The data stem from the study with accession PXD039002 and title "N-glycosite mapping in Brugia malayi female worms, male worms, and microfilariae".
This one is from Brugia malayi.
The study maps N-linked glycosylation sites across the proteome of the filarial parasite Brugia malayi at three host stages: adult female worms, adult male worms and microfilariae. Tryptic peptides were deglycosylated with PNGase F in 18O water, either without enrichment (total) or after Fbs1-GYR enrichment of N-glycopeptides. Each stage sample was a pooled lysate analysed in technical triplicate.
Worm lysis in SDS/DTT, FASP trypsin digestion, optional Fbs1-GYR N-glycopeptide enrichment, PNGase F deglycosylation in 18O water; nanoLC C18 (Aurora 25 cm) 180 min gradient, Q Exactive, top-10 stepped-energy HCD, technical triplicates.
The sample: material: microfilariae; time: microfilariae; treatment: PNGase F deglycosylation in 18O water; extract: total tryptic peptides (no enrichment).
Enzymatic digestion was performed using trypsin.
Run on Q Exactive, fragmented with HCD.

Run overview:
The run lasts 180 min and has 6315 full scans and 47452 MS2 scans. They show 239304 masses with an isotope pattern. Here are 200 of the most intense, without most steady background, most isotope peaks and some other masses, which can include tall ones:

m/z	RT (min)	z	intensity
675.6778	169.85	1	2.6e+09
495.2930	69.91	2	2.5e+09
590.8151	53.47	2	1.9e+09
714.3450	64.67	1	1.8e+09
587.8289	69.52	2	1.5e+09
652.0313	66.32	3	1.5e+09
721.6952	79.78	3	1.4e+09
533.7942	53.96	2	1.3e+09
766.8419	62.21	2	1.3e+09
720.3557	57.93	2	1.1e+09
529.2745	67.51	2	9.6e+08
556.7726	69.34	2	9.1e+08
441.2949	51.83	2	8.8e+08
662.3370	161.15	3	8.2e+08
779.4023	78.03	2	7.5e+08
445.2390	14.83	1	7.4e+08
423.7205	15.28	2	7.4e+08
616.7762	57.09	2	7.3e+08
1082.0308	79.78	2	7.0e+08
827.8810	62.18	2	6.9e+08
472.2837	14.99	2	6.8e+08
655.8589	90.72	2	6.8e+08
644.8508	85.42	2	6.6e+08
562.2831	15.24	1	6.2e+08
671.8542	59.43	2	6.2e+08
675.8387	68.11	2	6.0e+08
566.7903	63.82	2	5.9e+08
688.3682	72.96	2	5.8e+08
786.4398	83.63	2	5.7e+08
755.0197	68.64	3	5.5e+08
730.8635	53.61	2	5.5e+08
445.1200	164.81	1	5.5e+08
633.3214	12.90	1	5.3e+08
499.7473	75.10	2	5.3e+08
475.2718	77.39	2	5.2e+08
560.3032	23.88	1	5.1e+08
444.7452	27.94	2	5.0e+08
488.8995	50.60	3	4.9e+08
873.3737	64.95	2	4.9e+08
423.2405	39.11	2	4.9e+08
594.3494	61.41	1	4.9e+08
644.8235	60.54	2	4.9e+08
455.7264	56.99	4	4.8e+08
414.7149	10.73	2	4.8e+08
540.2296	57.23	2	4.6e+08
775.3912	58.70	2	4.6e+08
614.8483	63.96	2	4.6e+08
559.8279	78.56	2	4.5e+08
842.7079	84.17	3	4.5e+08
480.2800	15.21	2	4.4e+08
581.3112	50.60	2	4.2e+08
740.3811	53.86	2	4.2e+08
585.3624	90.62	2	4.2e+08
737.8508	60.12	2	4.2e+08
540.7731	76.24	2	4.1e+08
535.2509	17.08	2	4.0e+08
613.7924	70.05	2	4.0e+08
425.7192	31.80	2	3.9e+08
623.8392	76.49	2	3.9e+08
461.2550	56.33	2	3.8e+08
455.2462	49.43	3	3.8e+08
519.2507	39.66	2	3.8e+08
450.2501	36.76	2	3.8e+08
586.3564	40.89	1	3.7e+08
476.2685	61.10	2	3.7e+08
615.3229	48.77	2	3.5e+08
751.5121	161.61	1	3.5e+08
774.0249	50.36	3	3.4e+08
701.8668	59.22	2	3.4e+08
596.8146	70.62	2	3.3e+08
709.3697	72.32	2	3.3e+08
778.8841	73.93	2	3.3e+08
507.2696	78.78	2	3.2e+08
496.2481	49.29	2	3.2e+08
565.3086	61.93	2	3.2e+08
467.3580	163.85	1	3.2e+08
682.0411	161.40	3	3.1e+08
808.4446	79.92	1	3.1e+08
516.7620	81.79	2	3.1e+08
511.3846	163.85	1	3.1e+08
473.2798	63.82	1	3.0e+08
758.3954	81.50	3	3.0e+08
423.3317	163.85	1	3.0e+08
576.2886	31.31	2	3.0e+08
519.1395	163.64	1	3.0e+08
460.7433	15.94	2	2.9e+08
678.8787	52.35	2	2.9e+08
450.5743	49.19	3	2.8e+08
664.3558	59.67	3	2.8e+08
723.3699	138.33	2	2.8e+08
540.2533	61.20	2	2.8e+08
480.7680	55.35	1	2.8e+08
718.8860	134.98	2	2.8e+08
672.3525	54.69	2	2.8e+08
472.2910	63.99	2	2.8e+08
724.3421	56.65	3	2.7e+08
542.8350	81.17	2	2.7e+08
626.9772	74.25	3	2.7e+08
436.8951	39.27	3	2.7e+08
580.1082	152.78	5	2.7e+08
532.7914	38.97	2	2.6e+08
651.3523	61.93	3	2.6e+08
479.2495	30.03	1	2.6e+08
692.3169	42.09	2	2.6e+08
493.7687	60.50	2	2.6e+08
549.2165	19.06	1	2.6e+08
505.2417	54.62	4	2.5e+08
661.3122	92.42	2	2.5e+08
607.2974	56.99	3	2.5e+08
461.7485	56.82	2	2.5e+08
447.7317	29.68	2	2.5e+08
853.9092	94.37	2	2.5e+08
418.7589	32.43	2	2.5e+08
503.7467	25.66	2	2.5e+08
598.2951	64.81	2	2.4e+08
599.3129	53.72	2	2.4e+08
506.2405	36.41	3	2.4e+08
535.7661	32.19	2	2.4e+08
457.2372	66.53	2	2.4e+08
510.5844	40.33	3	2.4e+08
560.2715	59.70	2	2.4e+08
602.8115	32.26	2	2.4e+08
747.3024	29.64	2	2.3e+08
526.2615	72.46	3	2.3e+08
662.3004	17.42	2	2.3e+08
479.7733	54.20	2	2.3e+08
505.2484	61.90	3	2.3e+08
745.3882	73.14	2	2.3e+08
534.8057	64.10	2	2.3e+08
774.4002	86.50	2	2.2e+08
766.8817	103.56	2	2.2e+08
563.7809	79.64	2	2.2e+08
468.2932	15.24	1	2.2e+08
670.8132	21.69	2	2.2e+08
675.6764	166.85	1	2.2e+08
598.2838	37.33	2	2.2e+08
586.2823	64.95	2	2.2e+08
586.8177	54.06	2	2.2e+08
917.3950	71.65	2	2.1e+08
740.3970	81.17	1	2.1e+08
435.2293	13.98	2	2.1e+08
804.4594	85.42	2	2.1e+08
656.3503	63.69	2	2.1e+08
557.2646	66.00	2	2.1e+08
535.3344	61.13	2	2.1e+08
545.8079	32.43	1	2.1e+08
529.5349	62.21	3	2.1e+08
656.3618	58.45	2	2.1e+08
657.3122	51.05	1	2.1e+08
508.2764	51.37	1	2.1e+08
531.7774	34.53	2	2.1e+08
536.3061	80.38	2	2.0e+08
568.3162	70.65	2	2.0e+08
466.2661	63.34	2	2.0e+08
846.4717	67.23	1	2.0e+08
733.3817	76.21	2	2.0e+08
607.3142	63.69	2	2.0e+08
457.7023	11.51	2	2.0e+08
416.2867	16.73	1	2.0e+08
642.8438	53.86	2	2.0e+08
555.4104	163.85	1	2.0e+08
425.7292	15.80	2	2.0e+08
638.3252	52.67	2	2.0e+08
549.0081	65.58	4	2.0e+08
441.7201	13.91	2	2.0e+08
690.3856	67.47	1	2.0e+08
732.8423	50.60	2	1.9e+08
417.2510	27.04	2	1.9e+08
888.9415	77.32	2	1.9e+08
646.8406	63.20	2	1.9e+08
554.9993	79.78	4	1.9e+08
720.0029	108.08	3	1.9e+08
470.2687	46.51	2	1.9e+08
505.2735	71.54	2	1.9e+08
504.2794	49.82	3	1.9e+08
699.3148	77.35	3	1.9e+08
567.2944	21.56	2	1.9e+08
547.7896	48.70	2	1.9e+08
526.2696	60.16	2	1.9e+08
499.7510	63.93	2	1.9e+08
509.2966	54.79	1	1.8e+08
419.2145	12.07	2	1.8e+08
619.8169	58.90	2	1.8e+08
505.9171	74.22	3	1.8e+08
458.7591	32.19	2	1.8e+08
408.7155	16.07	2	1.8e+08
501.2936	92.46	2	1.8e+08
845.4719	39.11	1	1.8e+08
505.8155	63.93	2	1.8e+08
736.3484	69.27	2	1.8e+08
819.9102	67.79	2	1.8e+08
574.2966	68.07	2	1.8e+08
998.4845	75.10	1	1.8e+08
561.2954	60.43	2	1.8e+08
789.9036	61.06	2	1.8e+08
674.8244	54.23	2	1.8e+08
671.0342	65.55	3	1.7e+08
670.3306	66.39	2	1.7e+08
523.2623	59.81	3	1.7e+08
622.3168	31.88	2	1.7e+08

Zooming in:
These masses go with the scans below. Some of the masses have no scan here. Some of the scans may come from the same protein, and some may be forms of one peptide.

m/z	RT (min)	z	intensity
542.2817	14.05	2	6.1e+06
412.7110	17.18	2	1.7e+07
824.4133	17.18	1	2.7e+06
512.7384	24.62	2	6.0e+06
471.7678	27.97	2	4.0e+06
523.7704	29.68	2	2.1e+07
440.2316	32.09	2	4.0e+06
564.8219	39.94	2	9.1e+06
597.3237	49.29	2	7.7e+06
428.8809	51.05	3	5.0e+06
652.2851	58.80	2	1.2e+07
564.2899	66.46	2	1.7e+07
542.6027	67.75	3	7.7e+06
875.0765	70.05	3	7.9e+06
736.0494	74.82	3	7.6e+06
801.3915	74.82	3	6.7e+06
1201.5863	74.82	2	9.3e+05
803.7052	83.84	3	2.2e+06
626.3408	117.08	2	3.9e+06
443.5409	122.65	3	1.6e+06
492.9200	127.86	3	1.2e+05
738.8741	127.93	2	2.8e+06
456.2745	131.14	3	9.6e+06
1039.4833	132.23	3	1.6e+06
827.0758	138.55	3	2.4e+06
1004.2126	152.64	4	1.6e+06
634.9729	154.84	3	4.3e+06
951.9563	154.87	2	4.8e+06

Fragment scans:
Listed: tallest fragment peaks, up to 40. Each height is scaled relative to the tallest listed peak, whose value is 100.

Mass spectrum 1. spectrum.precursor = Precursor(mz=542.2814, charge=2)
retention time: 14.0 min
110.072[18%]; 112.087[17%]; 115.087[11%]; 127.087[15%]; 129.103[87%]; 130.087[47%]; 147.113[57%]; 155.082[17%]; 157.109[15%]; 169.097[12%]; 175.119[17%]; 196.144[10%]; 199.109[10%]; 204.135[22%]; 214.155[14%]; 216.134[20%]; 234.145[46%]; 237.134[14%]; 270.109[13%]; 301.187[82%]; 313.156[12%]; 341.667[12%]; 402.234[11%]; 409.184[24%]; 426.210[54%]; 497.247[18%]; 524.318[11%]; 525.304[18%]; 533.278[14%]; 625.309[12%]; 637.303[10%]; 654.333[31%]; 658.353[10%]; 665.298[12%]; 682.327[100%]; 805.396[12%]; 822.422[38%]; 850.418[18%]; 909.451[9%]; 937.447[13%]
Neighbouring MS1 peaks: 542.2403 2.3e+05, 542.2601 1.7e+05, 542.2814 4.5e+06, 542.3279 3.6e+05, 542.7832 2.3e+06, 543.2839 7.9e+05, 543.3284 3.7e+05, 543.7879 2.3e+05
Identified fragments:
147.113  y1+ +K
234.145  y2+ +S
402.234  y4+ +PA
658.353  y8+
426.210  b4+
497.247  b5+ +A
625.309  b7+ +AG
313.156  b7++
682.327  b8+ +G
341.667  b8++
850.418  b10+ +PA
937.447  b11+ +S
129.103  y1-H2O+
130.087  y1-NH3+
216.134  y2-H2O+
909.451  y11-H2O+
237.134  b2-NH3+
409.184  b4-NH3+
665.298  b8-NH3+
654.333  a8+
822.422  a10+
533.278  prec-H2O++
127.087  internal-PG-CO
155.082  internal-PG
169.097  internal-PA
270.109  internal-PGD
112.087  imm. R-NH3
Best candidate: RPGDAAGGPASK, 99%
From: BMA-HRP-2, isoform a (Bma-hrp-2, A0A0I9NB42)

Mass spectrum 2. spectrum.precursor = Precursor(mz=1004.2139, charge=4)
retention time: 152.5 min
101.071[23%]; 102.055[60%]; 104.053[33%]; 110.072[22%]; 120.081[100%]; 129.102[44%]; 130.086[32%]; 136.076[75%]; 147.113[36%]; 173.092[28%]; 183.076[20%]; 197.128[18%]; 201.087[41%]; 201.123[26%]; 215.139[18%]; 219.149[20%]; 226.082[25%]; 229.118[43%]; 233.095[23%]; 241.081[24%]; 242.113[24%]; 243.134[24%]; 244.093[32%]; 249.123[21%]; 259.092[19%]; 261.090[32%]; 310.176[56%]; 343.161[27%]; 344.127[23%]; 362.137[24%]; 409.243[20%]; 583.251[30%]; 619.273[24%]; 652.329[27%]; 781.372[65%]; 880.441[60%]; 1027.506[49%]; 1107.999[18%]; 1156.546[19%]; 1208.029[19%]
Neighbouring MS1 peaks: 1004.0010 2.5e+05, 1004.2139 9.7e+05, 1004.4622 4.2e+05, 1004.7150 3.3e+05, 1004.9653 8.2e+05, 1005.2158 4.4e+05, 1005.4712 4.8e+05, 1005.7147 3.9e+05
Identified fragments:
147.113  y1+ +K
310.176  y2+ +Y
409.243  y3+ +V
652.329  y5+ +NE
781.372  y6+ +E
880.441  y7+ +V
1027.506  y8+ +F
1156.546  y9+ +E
261.090  b2+ +ME
362.137  b3+ +T
619.273  b6+ +ASV
129.102  y1-H2O+
130.086  y1-NH3+
344.127  b3-H2O+
233.095  a2+
173.092  internal-TA
183.076  internal-EA-H2O
201.087  internal-EA
201.123  internal-VE-CO
215.139  internal-EI-CO
226.082  internal-EN-H2O
229.118  internal-VE
241.081  internal-EE-H2O
243.134  internal-EI
244.093  internal-EN
259.092  internal-EE
343.161  internal-VEN
102.055  imm. E
104.053  imm. M
110.072  imm. H
120.081  imm. F
136.076  imm. Y
Best candidate: METASVVEASGDGETEDAHALLAEIEEAEFVENEVYK via the M+2 peak, 90%
From: BMA-HRP-2, isoform a (Bma-hrp-2, A0A0I9NB42)

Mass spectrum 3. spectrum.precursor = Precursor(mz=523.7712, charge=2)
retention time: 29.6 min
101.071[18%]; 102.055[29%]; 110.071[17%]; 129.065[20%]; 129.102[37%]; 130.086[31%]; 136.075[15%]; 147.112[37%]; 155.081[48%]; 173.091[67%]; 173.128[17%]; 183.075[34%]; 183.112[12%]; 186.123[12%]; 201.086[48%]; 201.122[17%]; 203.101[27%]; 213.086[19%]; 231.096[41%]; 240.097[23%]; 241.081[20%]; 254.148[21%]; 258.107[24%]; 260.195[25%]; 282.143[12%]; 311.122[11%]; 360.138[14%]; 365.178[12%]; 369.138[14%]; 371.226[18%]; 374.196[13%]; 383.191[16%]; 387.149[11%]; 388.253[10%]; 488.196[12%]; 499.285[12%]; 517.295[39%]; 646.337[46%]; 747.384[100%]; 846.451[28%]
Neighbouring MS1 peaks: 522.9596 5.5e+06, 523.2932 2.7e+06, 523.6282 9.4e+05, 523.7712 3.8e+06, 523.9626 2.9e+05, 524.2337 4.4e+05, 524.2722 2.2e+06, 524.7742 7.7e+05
Identified fragments:
147.112  y1+ +K
260.195  y2+ +L
388.253  y3+ +Q
517.295  y4+ +E
646.337  y5+ +E
747.384  y6+ +T
374.196  y6++
846.451  y7+ +V
201.086  b2+ +EA
129.102  y1-H2O+
130.086  y1-NH3+
371.226  y3-NH3+
499.285  y4-H2O+
183.075  b2-H2O+
282.143  b3-H2O+
383.191  b4-H2O+
102.055  a1+
173.091  a2+
173.128  internal-VT-CO
183.112  internal-VT-H2O
201.122  internal-VT
203.101  internal-TE-CO
213.086  internal-TE-H2O
231.096  internal-TE
240.097  internal-EQ-H2O
258.107  internal-EQ
360.138  internal-TEE
369.138  internal-EEQ-H2O
387.149  internal-EEQ
488.196  internal-TEEQ
101.071  imm. Q
Best candidate: EAVTEEQLK, 99%
From: BMA-HRP-2, isoform a (Bma-hrp-2, A0A0I9NB42)

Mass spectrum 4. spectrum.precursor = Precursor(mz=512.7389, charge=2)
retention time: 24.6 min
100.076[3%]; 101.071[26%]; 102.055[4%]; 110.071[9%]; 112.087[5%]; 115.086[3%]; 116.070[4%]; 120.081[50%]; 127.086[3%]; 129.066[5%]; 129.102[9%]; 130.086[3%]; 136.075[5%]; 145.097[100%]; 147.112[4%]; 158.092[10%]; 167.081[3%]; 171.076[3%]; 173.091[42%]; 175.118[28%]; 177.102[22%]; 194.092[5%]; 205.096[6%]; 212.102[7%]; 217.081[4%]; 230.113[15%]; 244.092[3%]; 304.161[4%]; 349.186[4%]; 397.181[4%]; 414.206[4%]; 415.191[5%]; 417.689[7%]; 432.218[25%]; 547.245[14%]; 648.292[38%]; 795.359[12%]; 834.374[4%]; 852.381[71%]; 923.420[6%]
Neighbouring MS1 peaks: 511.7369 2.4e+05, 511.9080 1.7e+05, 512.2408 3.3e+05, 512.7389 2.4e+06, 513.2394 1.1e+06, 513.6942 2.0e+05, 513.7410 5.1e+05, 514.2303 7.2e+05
Identified fragments:
175.118  y1+ +R
304.161  y2+ +E
432.218  y3+ +Q
547.245  y4+ +D
648.292  y5+ +T
795.359  y6+ +F
852.381  y7+ +G
923.420  y8+ +A
173.091  b2+ +TA
230.113  b3+ +G
158.092  y1-NH3+
414.206  y3-H2O+
415.191  y3-NH3+
834.374  y7-H2O+
417.689  y7-H2O++
212.102  b3-H2O+
145.097  a2+
129.066  internal-AG
177.102  internal-GF-CO
205.096  internal-GF
217.081  internal-TD
244.092  internal-DQ
101.071  imm. Q
102.055  imm. E
112.087  imm. R-NH3
120.081  imm. F
Best candidate: TAGFTDQER, 99%
From: exodeoxyribonuclease III (bma-exo-3, A0A0I9N3J3)

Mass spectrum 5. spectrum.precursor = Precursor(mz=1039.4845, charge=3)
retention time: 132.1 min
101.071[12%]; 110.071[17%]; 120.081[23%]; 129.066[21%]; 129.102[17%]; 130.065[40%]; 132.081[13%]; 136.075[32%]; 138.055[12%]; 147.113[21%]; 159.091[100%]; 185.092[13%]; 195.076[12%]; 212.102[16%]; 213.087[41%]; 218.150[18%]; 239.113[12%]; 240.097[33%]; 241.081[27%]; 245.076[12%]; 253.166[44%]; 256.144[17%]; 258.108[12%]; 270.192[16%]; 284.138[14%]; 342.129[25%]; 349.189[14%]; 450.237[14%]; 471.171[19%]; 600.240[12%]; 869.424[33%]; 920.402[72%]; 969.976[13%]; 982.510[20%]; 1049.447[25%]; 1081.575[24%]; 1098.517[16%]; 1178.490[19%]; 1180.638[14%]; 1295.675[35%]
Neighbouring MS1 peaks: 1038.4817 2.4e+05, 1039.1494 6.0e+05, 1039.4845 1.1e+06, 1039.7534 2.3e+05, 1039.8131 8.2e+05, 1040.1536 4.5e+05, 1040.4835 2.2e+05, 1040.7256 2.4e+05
Identified fragments:
147.113  y1+ +K
218.150  y2+ +A
349.189  y3+ +M
450.237  y4+ +T
920.402  y8+
1049.447  y9+ +E
1178.490  y10+ +E
270.192  b2+ +LR
869.424  b7+
982.510  b8+ +L
1081.575  b9+ +V
1180.638  b10+ +V
1295.675  b11+ +D
1098.517  b18++
129.102  y1-H2O+
253.166  b2-NH3+
185.092  internal-PD-CO
213.087  internal-PD
240.097  internal-EQ-H2O
245.076  internal-DE
256.144  internal-PW-CO
258.108  internal-EQ
284.138  internal-PW
342.129  internal-EPD
471.171  internal-EEPD
600.240  internal-PWNSD
101.071  imm. Q
159.091  imm. W
Best candidate: LRPWNSDLVVDWAEQQEEPDEETMAK via the M+1 peak, 99%
From: BMA-HRP-2, isoform a (Bma-hrp-2, A0A0I9NB42)

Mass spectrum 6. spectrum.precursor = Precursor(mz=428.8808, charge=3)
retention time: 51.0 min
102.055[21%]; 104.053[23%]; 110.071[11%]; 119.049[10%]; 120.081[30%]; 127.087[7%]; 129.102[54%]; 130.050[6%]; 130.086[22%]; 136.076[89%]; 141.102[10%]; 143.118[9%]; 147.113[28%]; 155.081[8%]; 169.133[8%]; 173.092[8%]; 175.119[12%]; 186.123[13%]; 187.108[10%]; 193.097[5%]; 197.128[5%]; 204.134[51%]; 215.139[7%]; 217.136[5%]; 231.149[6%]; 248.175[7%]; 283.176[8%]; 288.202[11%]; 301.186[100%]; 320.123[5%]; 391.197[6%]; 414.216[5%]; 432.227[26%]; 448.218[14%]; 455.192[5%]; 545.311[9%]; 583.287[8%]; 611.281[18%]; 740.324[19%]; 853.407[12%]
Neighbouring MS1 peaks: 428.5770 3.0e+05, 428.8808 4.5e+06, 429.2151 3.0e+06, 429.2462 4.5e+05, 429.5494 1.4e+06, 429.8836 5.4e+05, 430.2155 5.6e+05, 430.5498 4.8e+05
Identified fragments:
147.113  y1+ +K
204.134  y2+ +G
301.186  y3+ +P
432.227  y4+ +M
545.311  y5+ +I
391.197  b3+ +KFD
448.218  b4+ +G
611.281  b5+ +Y
740.324  b6+ +E
853.407  b7+ +I
129.102  y1-H2O+
130.086  y1-NH3+
186.123  y2-H2O+
187.108  y2-NH3+
283.176  y3-H2O+
414.216  y4-H2O+
248.175  a2+
583.287  a5+
127.087  internal-PG-CO
155.081  internal-PG
320.123  internal-FDG
102.055  imm. E
104.053  imm. M
120.081  imm. F
136.076  imm. Y
Best candidate: KFDGYEIMPGK, 99%
From: BMA-HRP-2, isoform a (Bma-hrp-2, A0A0I9NB42)

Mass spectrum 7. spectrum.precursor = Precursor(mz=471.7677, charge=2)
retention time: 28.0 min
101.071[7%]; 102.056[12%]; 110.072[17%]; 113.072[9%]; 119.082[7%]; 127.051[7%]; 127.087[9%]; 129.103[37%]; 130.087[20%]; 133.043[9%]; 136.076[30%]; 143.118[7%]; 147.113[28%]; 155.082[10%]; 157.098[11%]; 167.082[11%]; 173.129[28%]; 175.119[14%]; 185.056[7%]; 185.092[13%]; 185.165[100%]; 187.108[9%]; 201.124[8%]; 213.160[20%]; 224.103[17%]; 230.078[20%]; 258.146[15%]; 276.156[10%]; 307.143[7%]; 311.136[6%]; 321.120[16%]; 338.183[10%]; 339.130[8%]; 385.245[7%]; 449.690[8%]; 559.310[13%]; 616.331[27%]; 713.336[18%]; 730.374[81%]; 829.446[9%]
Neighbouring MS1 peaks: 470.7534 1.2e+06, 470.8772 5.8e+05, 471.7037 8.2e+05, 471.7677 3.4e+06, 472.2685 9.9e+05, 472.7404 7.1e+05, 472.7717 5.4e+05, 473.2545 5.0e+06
Identified fragments:
147.113  y1+ +K
276.156  y2+ +E
559.310  y5+ +PSV
616.331  y6+ +G
730.374  y7+ +N
829.446  y8+ +V
213.160  b2+ +LV
129.103  y1-H2O+
130.087  y1-NH3+
258.146  y2-H2O+
185.165  a2+
127.087  internal-GP-CO
155.082  internal-GP
157.098  internal-PS-CO
167.082  internal-PS-H2O
185.092  internal-PS
187.108  internal-SV
102.056  imm. E
Best candidate: LVNGPSVEK, 99%
From: BMA-HRP-2, isoform a (Bma-hrp-2, A0A0I9NB42)

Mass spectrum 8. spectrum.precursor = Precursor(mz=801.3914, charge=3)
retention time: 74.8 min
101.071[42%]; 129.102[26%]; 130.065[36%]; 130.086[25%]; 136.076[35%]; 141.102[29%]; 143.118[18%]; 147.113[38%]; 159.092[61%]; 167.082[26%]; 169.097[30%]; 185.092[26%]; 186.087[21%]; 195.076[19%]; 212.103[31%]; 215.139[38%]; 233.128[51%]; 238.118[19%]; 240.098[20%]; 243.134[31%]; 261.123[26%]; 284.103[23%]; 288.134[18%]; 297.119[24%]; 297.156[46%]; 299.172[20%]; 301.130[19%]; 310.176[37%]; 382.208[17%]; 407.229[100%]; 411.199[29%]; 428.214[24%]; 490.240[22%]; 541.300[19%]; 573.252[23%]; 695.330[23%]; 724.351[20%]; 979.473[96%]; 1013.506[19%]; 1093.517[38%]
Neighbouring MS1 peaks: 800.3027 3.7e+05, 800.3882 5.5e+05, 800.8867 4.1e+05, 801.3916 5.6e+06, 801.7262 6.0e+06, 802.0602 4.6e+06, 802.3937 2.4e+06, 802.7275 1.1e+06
Identified fragments:
147.113  y1+ +K
310.176  y2+ +Y
407.229  y3+ +P
724.351  y6+ +TTD
979.473  y9+ +PSA
490.240  y9++
1093.517  y10+ +N
695.330  y13++ +PAQ
243.134  b2+ +IE
428.214  b4+ +QG
541.300  b5+ +I
1013.506  b9+
129.102  y1-H2O+
130.086  y1-NH3+
215.139  a2+
141.102  internal-PA-CO
167.082  internal-PS-H2O
169.097  internal-PA
185.092  internal-PS
186.087  internal-QG
212.103  internal-NP
233.128  internal-PY-CO
261.123  internal-PY
288.134  internal-TW
297.156  internal-PAQ
299.172  internal-QGI
301.130  internal-WN
411.199  internal-NPAQ
573.252  internal-PSATTD
101.071  imm. Q
136.076  imm. Y
159.092  imm. W
Best candidate: IEQGIATWNPAQNPSATTDPYK, 90%
From: U1 small nuclear ribonucleoprotein 70 kDa (Bma-rnp-7, A0A1P6C3C1)

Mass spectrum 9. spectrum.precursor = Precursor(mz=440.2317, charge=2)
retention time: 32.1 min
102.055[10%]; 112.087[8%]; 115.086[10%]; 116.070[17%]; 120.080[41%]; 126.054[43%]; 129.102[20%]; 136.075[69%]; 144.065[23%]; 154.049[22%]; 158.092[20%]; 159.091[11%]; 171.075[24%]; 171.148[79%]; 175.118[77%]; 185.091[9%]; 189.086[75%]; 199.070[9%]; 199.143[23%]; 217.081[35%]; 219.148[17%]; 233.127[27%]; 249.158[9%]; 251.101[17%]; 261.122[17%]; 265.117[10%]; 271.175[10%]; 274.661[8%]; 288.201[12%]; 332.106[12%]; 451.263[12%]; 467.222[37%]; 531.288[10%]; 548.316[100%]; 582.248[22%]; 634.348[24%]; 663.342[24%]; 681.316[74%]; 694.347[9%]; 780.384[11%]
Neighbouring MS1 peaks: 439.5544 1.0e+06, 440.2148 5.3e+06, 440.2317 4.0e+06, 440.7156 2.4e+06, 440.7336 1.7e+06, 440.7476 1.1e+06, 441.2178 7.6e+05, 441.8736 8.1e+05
Identified fragments:
175.118  y1+ +R
467.222  y3+ +YE
582.248  y4+ +D
681.316  y5+ +V
780.384  y6+ +V
199.143  b2+ +VV
158.092  y1-NH3+
171.148  a2+
102.055  imm. E
112.087  imm. R-NH3
136.075  imm. Y
Best candidate: VVVDYER, 99%
From: U1 small nuclear ribonucleoprotein 70 kDa (Bma-rnp-7, A0A1P6C3C1)

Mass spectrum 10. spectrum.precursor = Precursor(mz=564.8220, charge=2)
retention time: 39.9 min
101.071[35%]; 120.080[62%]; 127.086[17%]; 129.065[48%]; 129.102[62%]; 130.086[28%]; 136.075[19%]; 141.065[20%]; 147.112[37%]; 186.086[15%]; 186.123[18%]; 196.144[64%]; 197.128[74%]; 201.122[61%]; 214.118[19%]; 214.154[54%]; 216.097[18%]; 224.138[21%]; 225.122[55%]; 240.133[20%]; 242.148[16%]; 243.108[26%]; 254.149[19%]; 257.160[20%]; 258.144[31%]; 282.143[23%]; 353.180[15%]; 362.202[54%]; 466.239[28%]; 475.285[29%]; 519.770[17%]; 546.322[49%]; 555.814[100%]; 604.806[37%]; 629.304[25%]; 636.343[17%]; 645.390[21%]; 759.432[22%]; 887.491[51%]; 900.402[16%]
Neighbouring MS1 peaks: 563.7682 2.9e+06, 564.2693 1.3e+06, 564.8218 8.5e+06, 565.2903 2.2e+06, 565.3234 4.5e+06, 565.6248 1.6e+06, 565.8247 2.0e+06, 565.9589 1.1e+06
Identified fragments:
147.112  y1+ +K
362.202  y3+ +SQ
475.285  y4+ +L
546.322  y5+ +A
645.390  y6+ +V
759.432  y7+ +N
887.491  y9+ +GA
242.148  b2+ +QL
129.102  y1-H2O+
130.086  y1-NH3+
257.160  y2-H2O+
258.144  y2-NH3+
224.138  b2-H2O+
225.122  b2-NH3+
282.143  b3-NH3+
353.180  b4-NH3+
466.239  b5-H2O+
636.343  b7-H2O+
101.071  a1+
214.154  a2+
555.814  prec-H2O++
129.065  internal-GA
186.086  internal-AN
186.123  internal-NV-CO
201.122  internal-LS
214.118  internal-NV
216.097  internal-SQ
243.108  internal-GAN
Best candidate: QLGANVALSQK, 99%
From: BMA-HRP-2, isoform a (Bma-hrp-2, A0A0I9NB42)

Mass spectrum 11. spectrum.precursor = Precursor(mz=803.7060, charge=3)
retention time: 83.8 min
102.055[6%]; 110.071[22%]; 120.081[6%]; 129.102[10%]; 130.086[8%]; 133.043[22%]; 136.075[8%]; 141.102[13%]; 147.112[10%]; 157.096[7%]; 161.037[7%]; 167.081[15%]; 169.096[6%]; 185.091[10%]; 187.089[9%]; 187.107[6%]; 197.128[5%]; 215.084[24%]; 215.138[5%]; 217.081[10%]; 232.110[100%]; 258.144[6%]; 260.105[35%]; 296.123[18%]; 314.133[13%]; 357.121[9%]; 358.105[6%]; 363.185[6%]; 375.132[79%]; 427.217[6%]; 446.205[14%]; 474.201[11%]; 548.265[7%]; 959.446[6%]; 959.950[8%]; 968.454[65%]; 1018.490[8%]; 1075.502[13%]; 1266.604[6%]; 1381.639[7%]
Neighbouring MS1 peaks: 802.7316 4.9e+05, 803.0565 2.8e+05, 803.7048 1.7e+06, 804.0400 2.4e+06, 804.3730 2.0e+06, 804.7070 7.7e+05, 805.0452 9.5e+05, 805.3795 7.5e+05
Identified fragments:
147.112  y1+ +K
363.185  y3+ +SE
548.265  y5+ +NA
1266.604  y11+
1381.639  y12+ +N(deam)
968.454  y17++
1075.502  y19++ +DV
260.105  b2+ +C(cam)V
375.132  b3+ +D
474.201  b4+ +V
129.102  y1-H2O+
130.086  y1-NH3+
258.144  y2-H2O+
959.446  y17-H2O++
357.121  b3-H2O+
133.043  a1+
232.110  a2+
446.205  a4+
157.096  internal-PS-CO
167.081  internal-PS-H2O
185.091  internal-PS
197.128  internal-VP
217.081  internal-SE
296.123  internal-PSE-H2O
314.133  internal-PSE
427.217  internal-PSEL
102.055  imm. E
110.071  imm. H
120.081  imm. F
136.075  imm. Y
959.950  y17-H2O++ M+1
Best candidate: C(cam)VDVPSELQN(deam)GYHTFLNASEK, 85%
From: exodeoxyribonuclease III (bma-exo-3, A0A0I9N3J3)

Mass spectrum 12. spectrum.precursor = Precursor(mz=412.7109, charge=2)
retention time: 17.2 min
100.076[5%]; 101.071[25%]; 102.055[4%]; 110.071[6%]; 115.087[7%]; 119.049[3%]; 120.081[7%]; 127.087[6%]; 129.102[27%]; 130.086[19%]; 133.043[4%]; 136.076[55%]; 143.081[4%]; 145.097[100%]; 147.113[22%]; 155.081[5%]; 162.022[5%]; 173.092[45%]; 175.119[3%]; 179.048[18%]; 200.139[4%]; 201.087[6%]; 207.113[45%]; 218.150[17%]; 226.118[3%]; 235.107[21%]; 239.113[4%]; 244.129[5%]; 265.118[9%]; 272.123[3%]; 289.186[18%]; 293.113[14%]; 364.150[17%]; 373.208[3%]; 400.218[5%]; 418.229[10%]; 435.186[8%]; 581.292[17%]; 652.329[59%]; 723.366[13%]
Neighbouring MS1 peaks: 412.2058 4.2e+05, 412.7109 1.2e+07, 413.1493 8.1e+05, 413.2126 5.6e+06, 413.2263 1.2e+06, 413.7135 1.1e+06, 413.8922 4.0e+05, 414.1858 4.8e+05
Identified fragments:
147.113  y1+ +K
218.150  y2+ +A
289.186  y3+ +A
418.229  y4+ +E
581.292  y5+ +Y
652.329  y6+ +A
723.366  y7+ +A
173.092  b2+ +TA
244.129  b3+ +A
129.102  y1-H2O+
130.086  y1-NH3+
200.139  y2-H2O+
400.218  y4-H2O+
155.081  b2-H2O+
226.118  b3-H2O+
145.097  a2+
115.087  internal-AA-CO
143.081  internal-AA
201.087  internal-EA
207.113  internal-AY-CO
235.107  internal-AY
265.118  internal-YE-CO
272.123  internal-EAA
293.113  internal-YE
364.150  internal-AYE
435.186  internal-AAYE
102.055  imm. E
136.076  imm. Y
Best candidate: TAAYEAAK, 99%
From: BMA-HRP-2, isoform a (Bma-hrp-2, A0A0I9NB42)

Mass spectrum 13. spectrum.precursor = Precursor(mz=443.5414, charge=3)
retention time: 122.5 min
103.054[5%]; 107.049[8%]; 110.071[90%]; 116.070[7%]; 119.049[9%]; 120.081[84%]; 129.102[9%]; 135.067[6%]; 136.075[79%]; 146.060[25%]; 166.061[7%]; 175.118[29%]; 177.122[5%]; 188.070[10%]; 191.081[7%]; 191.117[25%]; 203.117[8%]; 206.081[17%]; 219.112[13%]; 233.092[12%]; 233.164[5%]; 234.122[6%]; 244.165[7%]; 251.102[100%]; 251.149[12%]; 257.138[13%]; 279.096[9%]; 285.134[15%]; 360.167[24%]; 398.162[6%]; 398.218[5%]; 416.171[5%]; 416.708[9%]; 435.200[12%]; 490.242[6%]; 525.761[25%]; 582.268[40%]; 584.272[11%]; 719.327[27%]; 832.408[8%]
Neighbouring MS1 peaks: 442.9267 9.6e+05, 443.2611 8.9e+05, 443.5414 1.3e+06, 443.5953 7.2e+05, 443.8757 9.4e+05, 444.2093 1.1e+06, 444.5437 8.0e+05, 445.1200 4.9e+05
Identified fragments:
175.118  y1+ +R
435.200  y3+ +ME
582.268  y4+ +F
719.327  y5+ +H
360.167  y5++
832.408  y6+ +I
416.708  y6++
490.242  y7++ +F
525.761  y8++ +A
279.096  b2+ +DY
251.102  a2+
191.117  internal-AF-CO
219.112  internal-AF
251.149  internal-IH
257.138  internal-HF-CO
285.134  internal-HF
398.218  internal-FIH
416.171  internal-HFM
110.071  imm. H
120.081  imm. F
136.075  imm. Y
Best candidate: DYAFIHFMER, 99%
From: BMA-HRP-2, isoform a (Bma-hrp-2, A0A0I9NB42)

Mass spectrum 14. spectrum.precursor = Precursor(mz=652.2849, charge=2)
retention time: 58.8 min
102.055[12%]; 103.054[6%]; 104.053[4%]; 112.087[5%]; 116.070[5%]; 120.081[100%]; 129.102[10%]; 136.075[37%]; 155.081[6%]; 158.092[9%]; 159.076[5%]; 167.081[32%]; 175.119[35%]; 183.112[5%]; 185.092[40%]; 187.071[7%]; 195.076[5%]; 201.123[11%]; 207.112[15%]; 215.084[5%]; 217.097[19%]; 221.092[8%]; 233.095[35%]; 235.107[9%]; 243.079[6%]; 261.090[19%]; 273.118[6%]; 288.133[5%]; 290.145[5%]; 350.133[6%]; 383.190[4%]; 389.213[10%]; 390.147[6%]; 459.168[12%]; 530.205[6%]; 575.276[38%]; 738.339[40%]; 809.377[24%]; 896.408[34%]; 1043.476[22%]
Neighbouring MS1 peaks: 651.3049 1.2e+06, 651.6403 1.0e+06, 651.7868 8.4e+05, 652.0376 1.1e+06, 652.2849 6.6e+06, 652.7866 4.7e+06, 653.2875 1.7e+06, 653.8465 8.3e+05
Identified fragments:
175.119  y1+ +R
290.145  y2+ +D
389.213  y3+ +V
575.276  y5+ +GE
738.339  y6+ +Y
809.377  y7+ +A
896.408  y8+ +S
1043.476  y9+ +F
261.090  b2+ +EM
158.092  y1-NH3+
273.118  y2-NH3+
243.079  b2-H2O+
390.147  b3-H2O+
102.055  a1+
233.095  a2+
159.076  internal-SA
187.071  internal-GE
207.112  internal-FS-CO
217.097  internal-FS-H2O
221.092  internal-YG
235.107  internal-FS
350.133  internal-YGE
104.053  imm. M
112.087  imm. R-NH3
120.081  imm. F
136.075  imm. Y
Best candidate: EMFSAYGEVDR, 99%
From: BMA-HRP-2, isoform a (Bma-hrp-2, A0A0I9NB42)

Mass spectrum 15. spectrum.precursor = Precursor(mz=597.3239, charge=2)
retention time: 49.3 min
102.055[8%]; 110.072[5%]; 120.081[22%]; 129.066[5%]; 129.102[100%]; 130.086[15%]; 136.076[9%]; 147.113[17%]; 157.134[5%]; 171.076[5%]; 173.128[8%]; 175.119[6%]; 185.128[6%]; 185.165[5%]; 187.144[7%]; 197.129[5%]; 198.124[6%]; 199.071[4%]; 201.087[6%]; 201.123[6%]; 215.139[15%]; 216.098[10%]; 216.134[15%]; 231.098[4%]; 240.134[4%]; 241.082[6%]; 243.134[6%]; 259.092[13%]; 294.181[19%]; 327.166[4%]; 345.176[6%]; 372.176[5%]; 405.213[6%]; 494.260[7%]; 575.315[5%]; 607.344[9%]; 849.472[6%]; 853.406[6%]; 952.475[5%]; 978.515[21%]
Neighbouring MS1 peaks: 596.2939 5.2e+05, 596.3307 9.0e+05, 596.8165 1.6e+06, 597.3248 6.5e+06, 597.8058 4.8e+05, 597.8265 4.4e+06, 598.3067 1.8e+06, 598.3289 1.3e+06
Identified fragments:
147.113  y1+ +K
294.181  y2+ +F
494.260  y4+ +AE
607.344  y5+ +L
849.472  y7+ +EI
978.515  y8+ +E
216.134  b2+ +SK
345.176  b3+ +E
129.102  y1-H2O+
130.086  y1-NH3+
405.213  y3-H2O+
198.124  b2-H2O+
327.166  b3-H2O+
372.176  internal-EEI
102.055  imm. E
120.081  imm. F
Best candidate: SKEEILAEFK, 99%
From: BMA-HRP-2, isoform a (Bma-hrp-2, A0A0I9NB42)

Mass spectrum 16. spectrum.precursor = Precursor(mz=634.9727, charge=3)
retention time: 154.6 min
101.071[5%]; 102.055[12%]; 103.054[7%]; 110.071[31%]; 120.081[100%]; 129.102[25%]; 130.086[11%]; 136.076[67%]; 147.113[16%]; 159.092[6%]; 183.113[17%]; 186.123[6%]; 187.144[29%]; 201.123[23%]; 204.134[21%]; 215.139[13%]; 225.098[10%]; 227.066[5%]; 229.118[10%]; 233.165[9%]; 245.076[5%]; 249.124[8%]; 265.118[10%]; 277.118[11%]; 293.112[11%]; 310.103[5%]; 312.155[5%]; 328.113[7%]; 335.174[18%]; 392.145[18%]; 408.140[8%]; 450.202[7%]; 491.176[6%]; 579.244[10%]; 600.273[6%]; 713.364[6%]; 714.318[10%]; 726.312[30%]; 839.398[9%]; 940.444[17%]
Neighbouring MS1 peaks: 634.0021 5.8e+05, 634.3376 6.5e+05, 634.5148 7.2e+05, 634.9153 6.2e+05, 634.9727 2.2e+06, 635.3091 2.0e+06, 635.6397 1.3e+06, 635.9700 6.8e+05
Identified fragments:
147.113  y1+ +K
204.134  y2+ +G
335.174  y3+ +M
450.202  y4+ +D
579.244  y5+ +E
726.312  y6+ +F
839.398  y7+ +L
940.444  y8+ +T
229.118  b2+ +EV
129.102  y1-H2O+
130.086  y1-NH3+
186.123  y2-H2O+
102.055  a1+
201.123  a2+
187.144  internal-TL-CO
215.139  internal-TL
227.066  internal-ED-H2O
245.076  internal-ED
249.124  internal-FE-CO
265.118  internal-YE-CO
277.118  internal-FE
293.112  internal-YE
392.145  internal-FED
408.140  internal-YED
120.081  imm. F
136.076  imm. Y
Best candidate: EVYEDTLITLFEDMGK, 99%
From: BMA-HRP-2, isoform a (Bma-hrp-2, A0A0I9NB42)

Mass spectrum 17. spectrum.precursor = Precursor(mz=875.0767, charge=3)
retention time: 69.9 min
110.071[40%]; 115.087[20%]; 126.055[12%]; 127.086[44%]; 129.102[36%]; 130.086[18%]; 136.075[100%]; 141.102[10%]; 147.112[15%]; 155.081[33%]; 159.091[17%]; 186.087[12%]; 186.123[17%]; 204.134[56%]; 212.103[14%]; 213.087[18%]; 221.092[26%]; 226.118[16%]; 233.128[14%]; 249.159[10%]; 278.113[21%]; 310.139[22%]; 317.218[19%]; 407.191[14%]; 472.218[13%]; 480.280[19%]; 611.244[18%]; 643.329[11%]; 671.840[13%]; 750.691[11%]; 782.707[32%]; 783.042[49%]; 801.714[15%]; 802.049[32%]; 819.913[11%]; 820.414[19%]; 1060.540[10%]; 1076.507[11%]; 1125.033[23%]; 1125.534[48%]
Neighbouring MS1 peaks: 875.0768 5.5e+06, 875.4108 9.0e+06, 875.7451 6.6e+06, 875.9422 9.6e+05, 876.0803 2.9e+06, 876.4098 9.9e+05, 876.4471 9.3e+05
Identified fragments:
147.112  y1+ +K
204.134  y2+ +G
317.218  y3+ +I
480.280  y4+ +Y
1060.540  y10+
643.329  y12++ +PQ
671.840  y13++ +G
819.913  y17++
1076.507  y21++
1125.033  y22++ +P
782.707  y23+++ +P
801.714  y24+++ +G
221.092  b2+ +YG
278.113  b3+ +G
472.218  b5+ +PP
129.102  y1-H2O+
130.086  y1-NH3+
186.123  y2-H2O+
127.086  internal-GP-CO
155.081  internal-GP
186.087  internal-QG
212.103  internal-GGP
213.087  internal-PD
226.118  internal-PQ
310.139  internal-PPD
407.191  internal-PPPD
611.244  internal-PPDWD
110.071  imm. H
136.075  imm. Y
159.091  imm. W
783.042  y23+++ M+1
802.049  y24+++ M+1
820.414  y17++ M+1
1125.534  y22++ M+1
Best candidate: YGGPPPDWDGPAAGPQGSGHEIYIGK, 90%
From: BMA-HRP-2, isoform a (Bma-hrp-2, A0A0I9NB42)

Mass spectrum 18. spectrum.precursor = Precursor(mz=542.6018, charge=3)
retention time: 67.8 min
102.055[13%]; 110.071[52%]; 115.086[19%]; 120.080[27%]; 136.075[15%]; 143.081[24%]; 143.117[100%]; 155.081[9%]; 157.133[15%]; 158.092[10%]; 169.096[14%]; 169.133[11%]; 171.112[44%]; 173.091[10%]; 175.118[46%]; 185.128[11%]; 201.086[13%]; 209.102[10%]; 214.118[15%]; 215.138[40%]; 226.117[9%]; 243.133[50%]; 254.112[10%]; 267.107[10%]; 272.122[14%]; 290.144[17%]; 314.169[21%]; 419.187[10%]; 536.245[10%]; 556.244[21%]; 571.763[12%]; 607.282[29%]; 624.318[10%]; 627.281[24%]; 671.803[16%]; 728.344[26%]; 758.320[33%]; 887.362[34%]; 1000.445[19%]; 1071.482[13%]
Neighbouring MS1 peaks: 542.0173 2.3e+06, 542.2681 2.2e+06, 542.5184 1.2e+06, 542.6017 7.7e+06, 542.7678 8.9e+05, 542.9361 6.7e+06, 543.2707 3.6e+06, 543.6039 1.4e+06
Identified fragments:
175.118  y1+ +R
290.144  y2+ +D
419.187  y3+ +E
556.244  y4+ +H
627.281  y5+ +A
758.320  y6+ +M
887.362  y7+ +E
1000.445  y8+ +L
1071.482  y9+ +A
536.245  y9++
571.763  y10++ +A
607.282  y11++ +A
671.803  y12++ +E
728.344  y13++ +L
171.112  b2+ +AV
158.092  y1-NH3+
143.117  a2+
115.086  internal-AA-CO
143.081  internal-AA
157.133  internal-AL-CO
173.091  internal-EA-CO
185.128  internal-AL
201.086  internal-EA
209.102  internal-AH
214.118  internal-AAA
215.138  internal-LE-CO
243.133  internal-LE
254.112  internal-EAA-H2O
267.107  internal-HE
272.122  internal-EAA
314.169  internal-LEA
102.055  imm. E
110.071  imm. H
Best candidate: AVLEAAALEMAHEDR, 99%
From: U1 small nuclear ribonucleoprotein 70 kDa (Bma-rnp-7, A0A1P6C3C1)

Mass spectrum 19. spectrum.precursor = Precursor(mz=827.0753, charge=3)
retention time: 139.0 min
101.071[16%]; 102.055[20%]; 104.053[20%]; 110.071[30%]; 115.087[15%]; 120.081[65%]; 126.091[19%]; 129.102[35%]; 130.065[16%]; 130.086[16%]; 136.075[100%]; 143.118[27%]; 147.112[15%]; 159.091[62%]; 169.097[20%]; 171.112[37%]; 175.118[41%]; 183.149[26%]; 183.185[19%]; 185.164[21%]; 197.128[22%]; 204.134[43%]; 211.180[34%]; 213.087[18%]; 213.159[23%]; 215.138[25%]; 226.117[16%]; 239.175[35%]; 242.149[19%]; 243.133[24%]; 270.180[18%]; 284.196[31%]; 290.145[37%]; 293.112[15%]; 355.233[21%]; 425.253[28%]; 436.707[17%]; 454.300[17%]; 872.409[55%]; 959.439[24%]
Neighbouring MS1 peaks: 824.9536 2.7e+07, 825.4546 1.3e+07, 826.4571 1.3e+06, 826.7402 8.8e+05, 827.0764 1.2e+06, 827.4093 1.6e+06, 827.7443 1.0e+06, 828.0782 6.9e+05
Identified fragments:
175.118  y1+ +R
290.145  y2+ +D
872.409  y7+
436.707  y7++
959.439  y8+ +S
171.112  b2+ +VA
270.180  b3+ +V
454.300  b5+ +AL
143.118  a2+
242.149  internal-AVA
284.196  internal-VAL
355.233  internal-AVAL
101.071  imm. Q
102.055  imm. E
104.053  imm. M
136.075  imm. Y
Best candidate: VAVALIELYEATDMSPQELDDR via the M+1 peak, 90%
From: BMA-HRP-2, isoform a (Bma-hrp-2, A0A0I9NB42)

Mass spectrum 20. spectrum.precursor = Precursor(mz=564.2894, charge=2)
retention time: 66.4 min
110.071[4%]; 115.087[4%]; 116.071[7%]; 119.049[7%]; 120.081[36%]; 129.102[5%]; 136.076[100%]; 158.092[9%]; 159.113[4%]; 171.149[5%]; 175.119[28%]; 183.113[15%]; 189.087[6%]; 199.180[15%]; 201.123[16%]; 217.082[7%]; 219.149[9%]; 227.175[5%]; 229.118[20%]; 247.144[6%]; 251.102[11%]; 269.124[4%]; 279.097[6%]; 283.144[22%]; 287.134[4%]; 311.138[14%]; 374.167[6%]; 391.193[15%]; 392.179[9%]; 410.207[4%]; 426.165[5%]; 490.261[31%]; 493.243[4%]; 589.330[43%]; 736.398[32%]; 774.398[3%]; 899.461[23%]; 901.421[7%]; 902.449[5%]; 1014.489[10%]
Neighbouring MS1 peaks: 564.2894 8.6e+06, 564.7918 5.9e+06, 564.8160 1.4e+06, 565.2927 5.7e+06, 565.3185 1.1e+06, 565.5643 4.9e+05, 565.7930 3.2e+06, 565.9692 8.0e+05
Identified fragments:
175.119  y1+ +R
391.193  y3+ +SE
490.261  y4+ +V
589.330  y5+ +V
736.398  y6+ +F
899.461  y7+ +Y
1014.489  y8+ +D
229.118  b2+ +LD
392.179  b3+ +Y
158.092  y1-NH3+
287.134  y2-NH3+
374.167  b3-H2O+
201.123  a2+
189.087  internal-SE-CO
217.082  internal-SE
219.149  internal-FV-CO
247.144  internal-FV
251.102  internal-DY-CO
279.097  internal-DY
283.144  internal-YF-CO
311.138  internal-YF
410.207  internal-YFV
426.165  internal-DYF
120.081  imm. F
136.076  imm. Y
Best candidate: LDYFVVSER, 99%
From: exodeoxyribonuclease III (bma-exo-3, A0A0I9N3J3)

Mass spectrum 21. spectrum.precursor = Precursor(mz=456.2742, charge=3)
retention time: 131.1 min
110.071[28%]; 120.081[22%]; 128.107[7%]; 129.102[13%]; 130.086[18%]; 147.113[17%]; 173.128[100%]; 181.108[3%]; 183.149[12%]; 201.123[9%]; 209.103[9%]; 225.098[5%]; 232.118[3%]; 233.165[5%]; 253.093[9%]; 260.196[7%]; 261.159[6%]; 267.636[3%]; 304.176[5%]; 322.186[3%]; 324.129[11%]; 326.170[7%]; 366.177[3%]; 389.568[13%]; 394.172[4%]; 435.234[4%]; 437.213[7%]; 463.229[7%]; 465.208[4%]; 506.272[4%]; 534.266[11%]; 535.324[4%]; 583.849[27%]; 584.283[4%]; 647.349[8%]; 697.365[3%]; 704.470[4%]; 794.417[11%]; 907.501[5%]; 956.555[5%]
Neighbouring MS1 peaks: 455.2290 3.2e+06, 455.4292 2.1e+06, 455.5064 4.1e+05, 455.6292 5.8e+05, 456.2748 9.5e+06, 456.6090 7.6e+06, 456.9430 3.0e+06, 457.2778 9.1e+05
Identified fragments:
147.113  y1+ +K
260.196  y2+ +I
704.470  y6+
956.555  y8+ +DH
535.324  y9++ +L
583.849  y10++ +P
389.568  y10+++
201.123  b2+ +SL
129.102  y1-H2O+
130.086  y1-NH3+
173.128  a2+
181.108  internal-HA-CO
209.103  internal-HA
225.098  internal-DH-CO
233.165  internal-LF-CO
253.093  internal-DH
261.159  internal-LF
322.186  internal-HAL
324.129  internal-DHA
326.170  internal-PLD
366.177  internal-LDH
437.213  internal-LDHA
463.229  internal-PLDH
534.266  internal-PLDHA
647.349  internal-PLDHAL
110.071  imm. H
120.081  imm. F
Best candidate: SLPLDHALFIIK, 99%
From: BMA-HRP-2, isoform a (Bma-hrp-2, A0A0I9NB42)

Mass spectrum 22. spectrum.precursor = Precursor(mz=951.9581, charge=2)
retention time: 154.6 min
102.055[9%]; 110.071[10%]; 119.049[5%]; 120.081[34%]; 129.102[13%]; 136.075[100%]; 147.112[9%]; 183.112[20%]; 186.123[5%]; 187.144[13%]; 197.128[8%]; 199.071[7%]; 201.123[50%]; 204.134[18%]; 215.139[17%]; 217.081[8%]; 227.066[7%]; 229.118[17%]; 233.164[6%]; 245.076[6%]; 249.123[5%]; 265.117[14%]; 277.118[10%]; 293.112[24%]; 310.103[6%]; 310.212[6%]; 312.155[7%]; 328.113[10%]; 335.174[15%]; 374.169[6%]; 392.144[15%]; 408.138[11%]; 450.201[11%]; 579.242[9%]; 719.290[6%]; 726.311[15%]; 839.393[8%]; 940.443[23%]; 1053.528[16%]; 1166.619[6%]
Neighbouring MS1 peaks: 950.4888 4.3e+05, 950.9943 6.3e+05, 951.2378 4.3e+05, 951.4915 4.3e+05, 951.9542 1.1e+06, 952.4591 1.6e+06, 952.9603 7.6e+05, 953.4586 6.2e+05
Same neutral mass as scan 16, at another charge and at about the same time. The peaks in common include scan 16's y1+, y2+, y3+, y4+, y5+, y6+, y7+ and y8+.
Identified fragments:
147.112  y1+ +K
204.134  y2+ +G
335.174  y3+ +M
450.201  y4+ +D
579.242  y5+ +E
726.311  y6+ +F
839.393  y7+ +L
940.443  y8+ +T
1053.528  y9+ +I
1166.619  y10+ +L
229.118  b2+ +EV
129.102  y1-H2O+
186.123  y2-H2O+
374.169  b3-H2O+
719.290  b6-H2O+
102.055  a1+
201.123  a2+
187.144  internal-TL-CO
197.128  internal-TL-H2O
199.071  internal-DT-H2O
215.139  internal-TL
217.081  internal-DT
227.066  internal-ED-H2O
245.076  internal-ED
249.123  internal-FE-CO
265.117  internal-YE-CO
277.118  internal-FE
293.112  internal-YE
392.144  internal-FED
408.138  internal-YED
120.081  imm. F
136.075  imm. Y
Best candidate: EVYEDTLITLFEDMGK, 99%
From: BMA-HRP-2, isoform a (Bma-hrp-2, A0A0I9NB42)

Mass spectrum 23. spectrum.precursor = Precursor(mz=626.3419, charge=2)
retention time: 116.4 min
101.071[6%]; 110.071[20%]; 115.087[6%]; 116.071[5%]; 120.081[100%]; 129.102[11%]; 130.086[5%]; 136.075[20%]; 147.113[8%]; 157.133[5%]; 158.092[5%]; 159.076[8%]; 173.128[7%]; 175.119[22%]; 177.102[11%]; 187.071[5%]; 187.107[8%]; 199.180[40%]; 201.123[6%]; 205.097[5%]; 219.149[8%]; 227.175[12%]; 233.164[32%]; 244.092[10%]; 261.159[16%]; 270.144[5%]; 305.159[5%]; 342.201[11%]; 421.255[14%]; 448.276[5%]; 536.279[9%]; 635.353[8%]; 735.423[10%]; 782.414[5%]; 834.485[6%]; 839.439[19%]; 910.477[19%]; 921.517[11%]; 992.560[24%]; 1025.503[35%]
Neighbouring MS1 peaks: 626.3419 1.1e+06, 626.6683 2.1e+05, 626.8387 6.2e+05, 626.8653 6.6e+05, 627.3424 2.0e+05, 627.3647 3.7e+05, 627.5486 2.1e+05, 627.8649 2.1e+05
Identified fragments:
175.119  y1+ +R
421.255  y3+ +VF
536.279  y4+ +D
635.353  y5+ +V
782.414  y6+ +F
839.439  y7+ +G
910.477  y8+ +A
1025.503  y9+ +D
227.175  b2+ +LL
342.201  b3+ +D
158.092  y1-NH3+
305.159  y2-NH3+
199.180  a2+
159.076  internal-DA-CO
177.102  internal-GF-CO
187.071  internal-DA
205.097  internal-GF
244.092  internal-DAG
120.081  imm. F
Best candidate: LLDAGFVDVFR, 99%
From: exodeoxyribonuclease III (bma-exo-3, A0A0I9N3J3)

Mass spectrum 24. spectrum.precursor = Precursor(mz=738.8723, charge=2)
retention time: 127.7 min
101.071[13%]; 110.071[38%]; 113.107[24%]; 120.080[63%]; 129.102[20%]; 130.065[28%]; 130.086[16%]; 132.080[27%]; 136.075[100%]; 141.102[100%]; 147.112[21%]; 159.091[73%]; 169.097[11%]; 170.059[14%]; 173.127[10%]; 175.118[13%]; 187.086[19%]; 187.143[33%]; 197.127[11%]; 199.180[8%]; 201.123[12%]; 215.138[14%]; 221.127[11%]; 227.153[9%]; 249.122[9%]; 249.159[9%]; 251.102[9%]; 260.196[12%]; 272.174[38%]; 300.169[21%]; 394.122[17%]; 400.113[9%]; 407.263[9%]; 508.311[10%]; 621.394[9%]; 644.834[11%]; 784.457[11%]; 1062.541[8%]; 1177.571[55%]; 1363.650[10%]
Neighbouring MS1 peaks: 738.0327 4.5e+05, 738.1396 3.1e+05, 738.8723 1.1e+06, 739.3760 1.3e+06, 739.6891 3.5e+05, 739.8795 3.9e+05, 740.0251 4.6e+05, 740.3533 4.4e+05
Identified fragments:
147.112  y1+ +K
260.196  y2+ +I
407.263  y3+ +F
508.311  y4+ +T
621.394  y5+ +L
784.457  y6+ +Y
1062.541  y8+ +DY
1177.571  y9+ +D
1363.650  y10+ +W
300.169  b2+ +IW
129.102  y1-H2O+
130.086  y1-NH3+
272.174  a2+
187.143  internal-LT-CO
197.127  internal-LT-H2O
215.138  internal-LT
221.127  internal-TF-CO
249.122  internal-TF
394.122  internal-DDY
120.080  imm. F
136.075  imm. Y
159.091  imm. W
Best candidate: IWDDYYLTFIK, 99%
From: exodeoxyribonuclease III (bma-exo-3, A0A0I9N3J3)

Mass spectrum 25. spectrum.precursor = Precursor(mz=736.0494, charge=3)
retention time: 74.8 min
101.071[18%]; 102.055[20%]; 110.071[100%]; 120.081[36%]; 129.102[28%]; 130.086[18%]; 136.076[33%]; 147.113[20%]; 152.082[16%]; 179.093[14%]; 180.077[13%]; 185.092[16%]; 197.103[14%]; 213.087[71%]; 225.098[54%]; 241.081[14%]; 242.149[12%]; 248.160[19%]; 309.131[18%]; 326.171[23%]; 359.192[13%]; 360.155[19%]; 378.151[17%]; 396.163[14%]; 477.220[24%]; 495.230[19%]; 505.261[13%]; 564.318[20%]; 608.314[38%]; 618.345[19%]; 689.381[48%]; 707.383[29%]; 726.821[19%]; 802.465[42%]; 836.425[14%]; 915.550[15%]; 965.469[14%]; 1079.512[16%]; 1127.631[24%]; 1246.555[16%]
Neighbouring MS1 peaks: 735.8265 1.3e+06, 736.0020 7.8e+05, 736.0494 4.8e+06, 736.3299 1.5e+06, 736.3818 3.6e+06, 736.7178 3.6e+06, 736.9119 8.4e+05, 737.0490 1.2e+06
Identified fragments:
147.113  y1+ +K
248.160  y2+ +T
505.261  y4+ +QE
618.345  y5+ +L
689.381  y6+ +A
802.465  y7+ +I
915.550  y8+ +I
1127.631  y10+ +PD
564.318  y10++
309.131  b3+ +NGH
396.163  b4+ +S
495.230  b5+ +V
608.314  b6+ +L
707.383  b7+ +V
836.425  b8+ +E
965.469  b9+ +E
1079.512  b10+ +N
129.102  y1-H2O+
130.086  y1-NH3+
359.192  y3-H2O+
378.151  b4-H2O+
477.220  b5-H2O+
185.092  internal-PD-CO
197.103  internal-HS-CO
213.087  internal-PD
225.098  internal-HS
242.149  internal-LQ
326.171  internal-PDI
101.071  imm. Q
102.055  imm. E
110.071  imm. H
Best candidate: NGHSVLVEENPDIIALQETK, 99%
From: exodeoxyribonuclease III (bma-exo-3, A0A0I9N3J3)

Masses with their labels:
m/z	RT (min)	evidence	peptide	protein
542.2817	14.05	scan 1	RPGDAAGGPASK	Bma-hrp-2
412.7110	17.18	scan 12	TAAYEAAK	Bma-hrp-2
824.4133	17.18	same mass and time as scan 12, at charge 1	TAAYEAAK	Bma-hrp-2
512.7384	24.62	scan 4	TAGFTDQER	bma-exo-3
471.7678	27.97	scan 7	LVNGPSVEK	Bma-hrp-2
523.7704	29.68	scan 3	EAVTEEQLK	Bma-hrp-2
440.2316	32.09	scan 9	VVVDYER	Bma-rnp-7
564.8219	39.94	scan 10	QLGANVALSQK	Bma-hrp-2
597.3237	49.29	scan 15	SKEEILAEFK	Bma-hrp-2
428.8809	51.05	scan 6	KFDGYEIMPGK	Bma-hrp-2
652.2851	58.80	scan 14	EMFSAYGEVDR	Bma-hrp-2
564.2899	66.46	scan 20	LDYFVVSER	bma-exo-3
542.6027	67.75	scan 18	AVLEAAALEMAHEDR	Bma-rnp-7
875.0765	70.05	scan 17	YGGPPPDWDGPAAGPQGSGHEIYIGK	Bma-hrp-2
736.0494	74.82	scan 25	NGHSVLVEENPDIIALQETK	bma-exo-3
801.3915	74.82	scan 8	IEQGIATWNPAQNPSATTDPYK	Bma-rnp-7
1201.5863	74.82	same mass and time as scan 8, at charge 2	IEQGIATWNPAQNPSATTDPYK	Bma-rnp-7
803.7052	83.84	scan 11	C(cam)VDVPSELQN(deam)GYHTFLNASEK	bma-exo-3
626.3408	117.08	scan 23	LLDAGFVDVFR	bma-exo-3
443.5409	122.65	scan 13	DYAFIHFMER	Bma-hrp-2
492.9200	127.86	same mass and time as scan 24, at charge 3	IWDDYYLTFIK	bma-exo-3
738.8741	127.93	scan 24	IWDDYYLTFIK	bma-exo-3
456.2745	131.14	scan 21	SLPLDHALFIIK	Bma-hrp-2
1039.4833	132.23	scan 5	LRPWNSDLVVDWAEQQEEPDEETMAK via the M+1 peak	Bma-hrp-2
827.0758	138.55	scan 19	VAVALIELYEATDMSPQELDDR via the M+1 peak	Bma-hrp-2
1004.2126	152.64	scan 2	METASVVEASGDGETEDAHALLAEIEEAEFVENEVYK via the M+2 peak	Bma-hrp-2
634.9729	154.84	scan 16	EVYEDTLITLFEDMGK	Bma-hrp-2
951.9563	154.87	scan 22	EVYEDTLITLFEDMGK	Bma-hrp-2

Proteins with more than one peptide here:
- Scans 1, 2, 3, 5, 6, 7, 10, 12, 13, 14, 15, 16, 17, 19, 21 and 22: 15 peptides of BMA-HRP-2, isoform a (Bma-hrp-2, A0A0I9NB42). These scans cover residues 118-154, 165-186, 193-204, 234-253, 274-299, 303-318, 345-363, 386-395, 444-469, 480-499, 505-514 and 681-692 of its 709 residues.
- Scans 4, 11, 20, 23, 24 and 25: 6 peptides of exodeoxyribonuclease III (bma-exo-3, A0A0I9N3J3). These scans cover residues 108-148, 215-225, 258-266, 272-282 and 310-318 of its 346 residues.
- Scans 8, 9 and 18: 3 peptides of U1 small nuclear ribonucleoprotein 70 kDa (Bma-rnp-7, A0A1P6C3C1). These scans cover residues 81-102, 172-178 and 205-219 of its 302 residues.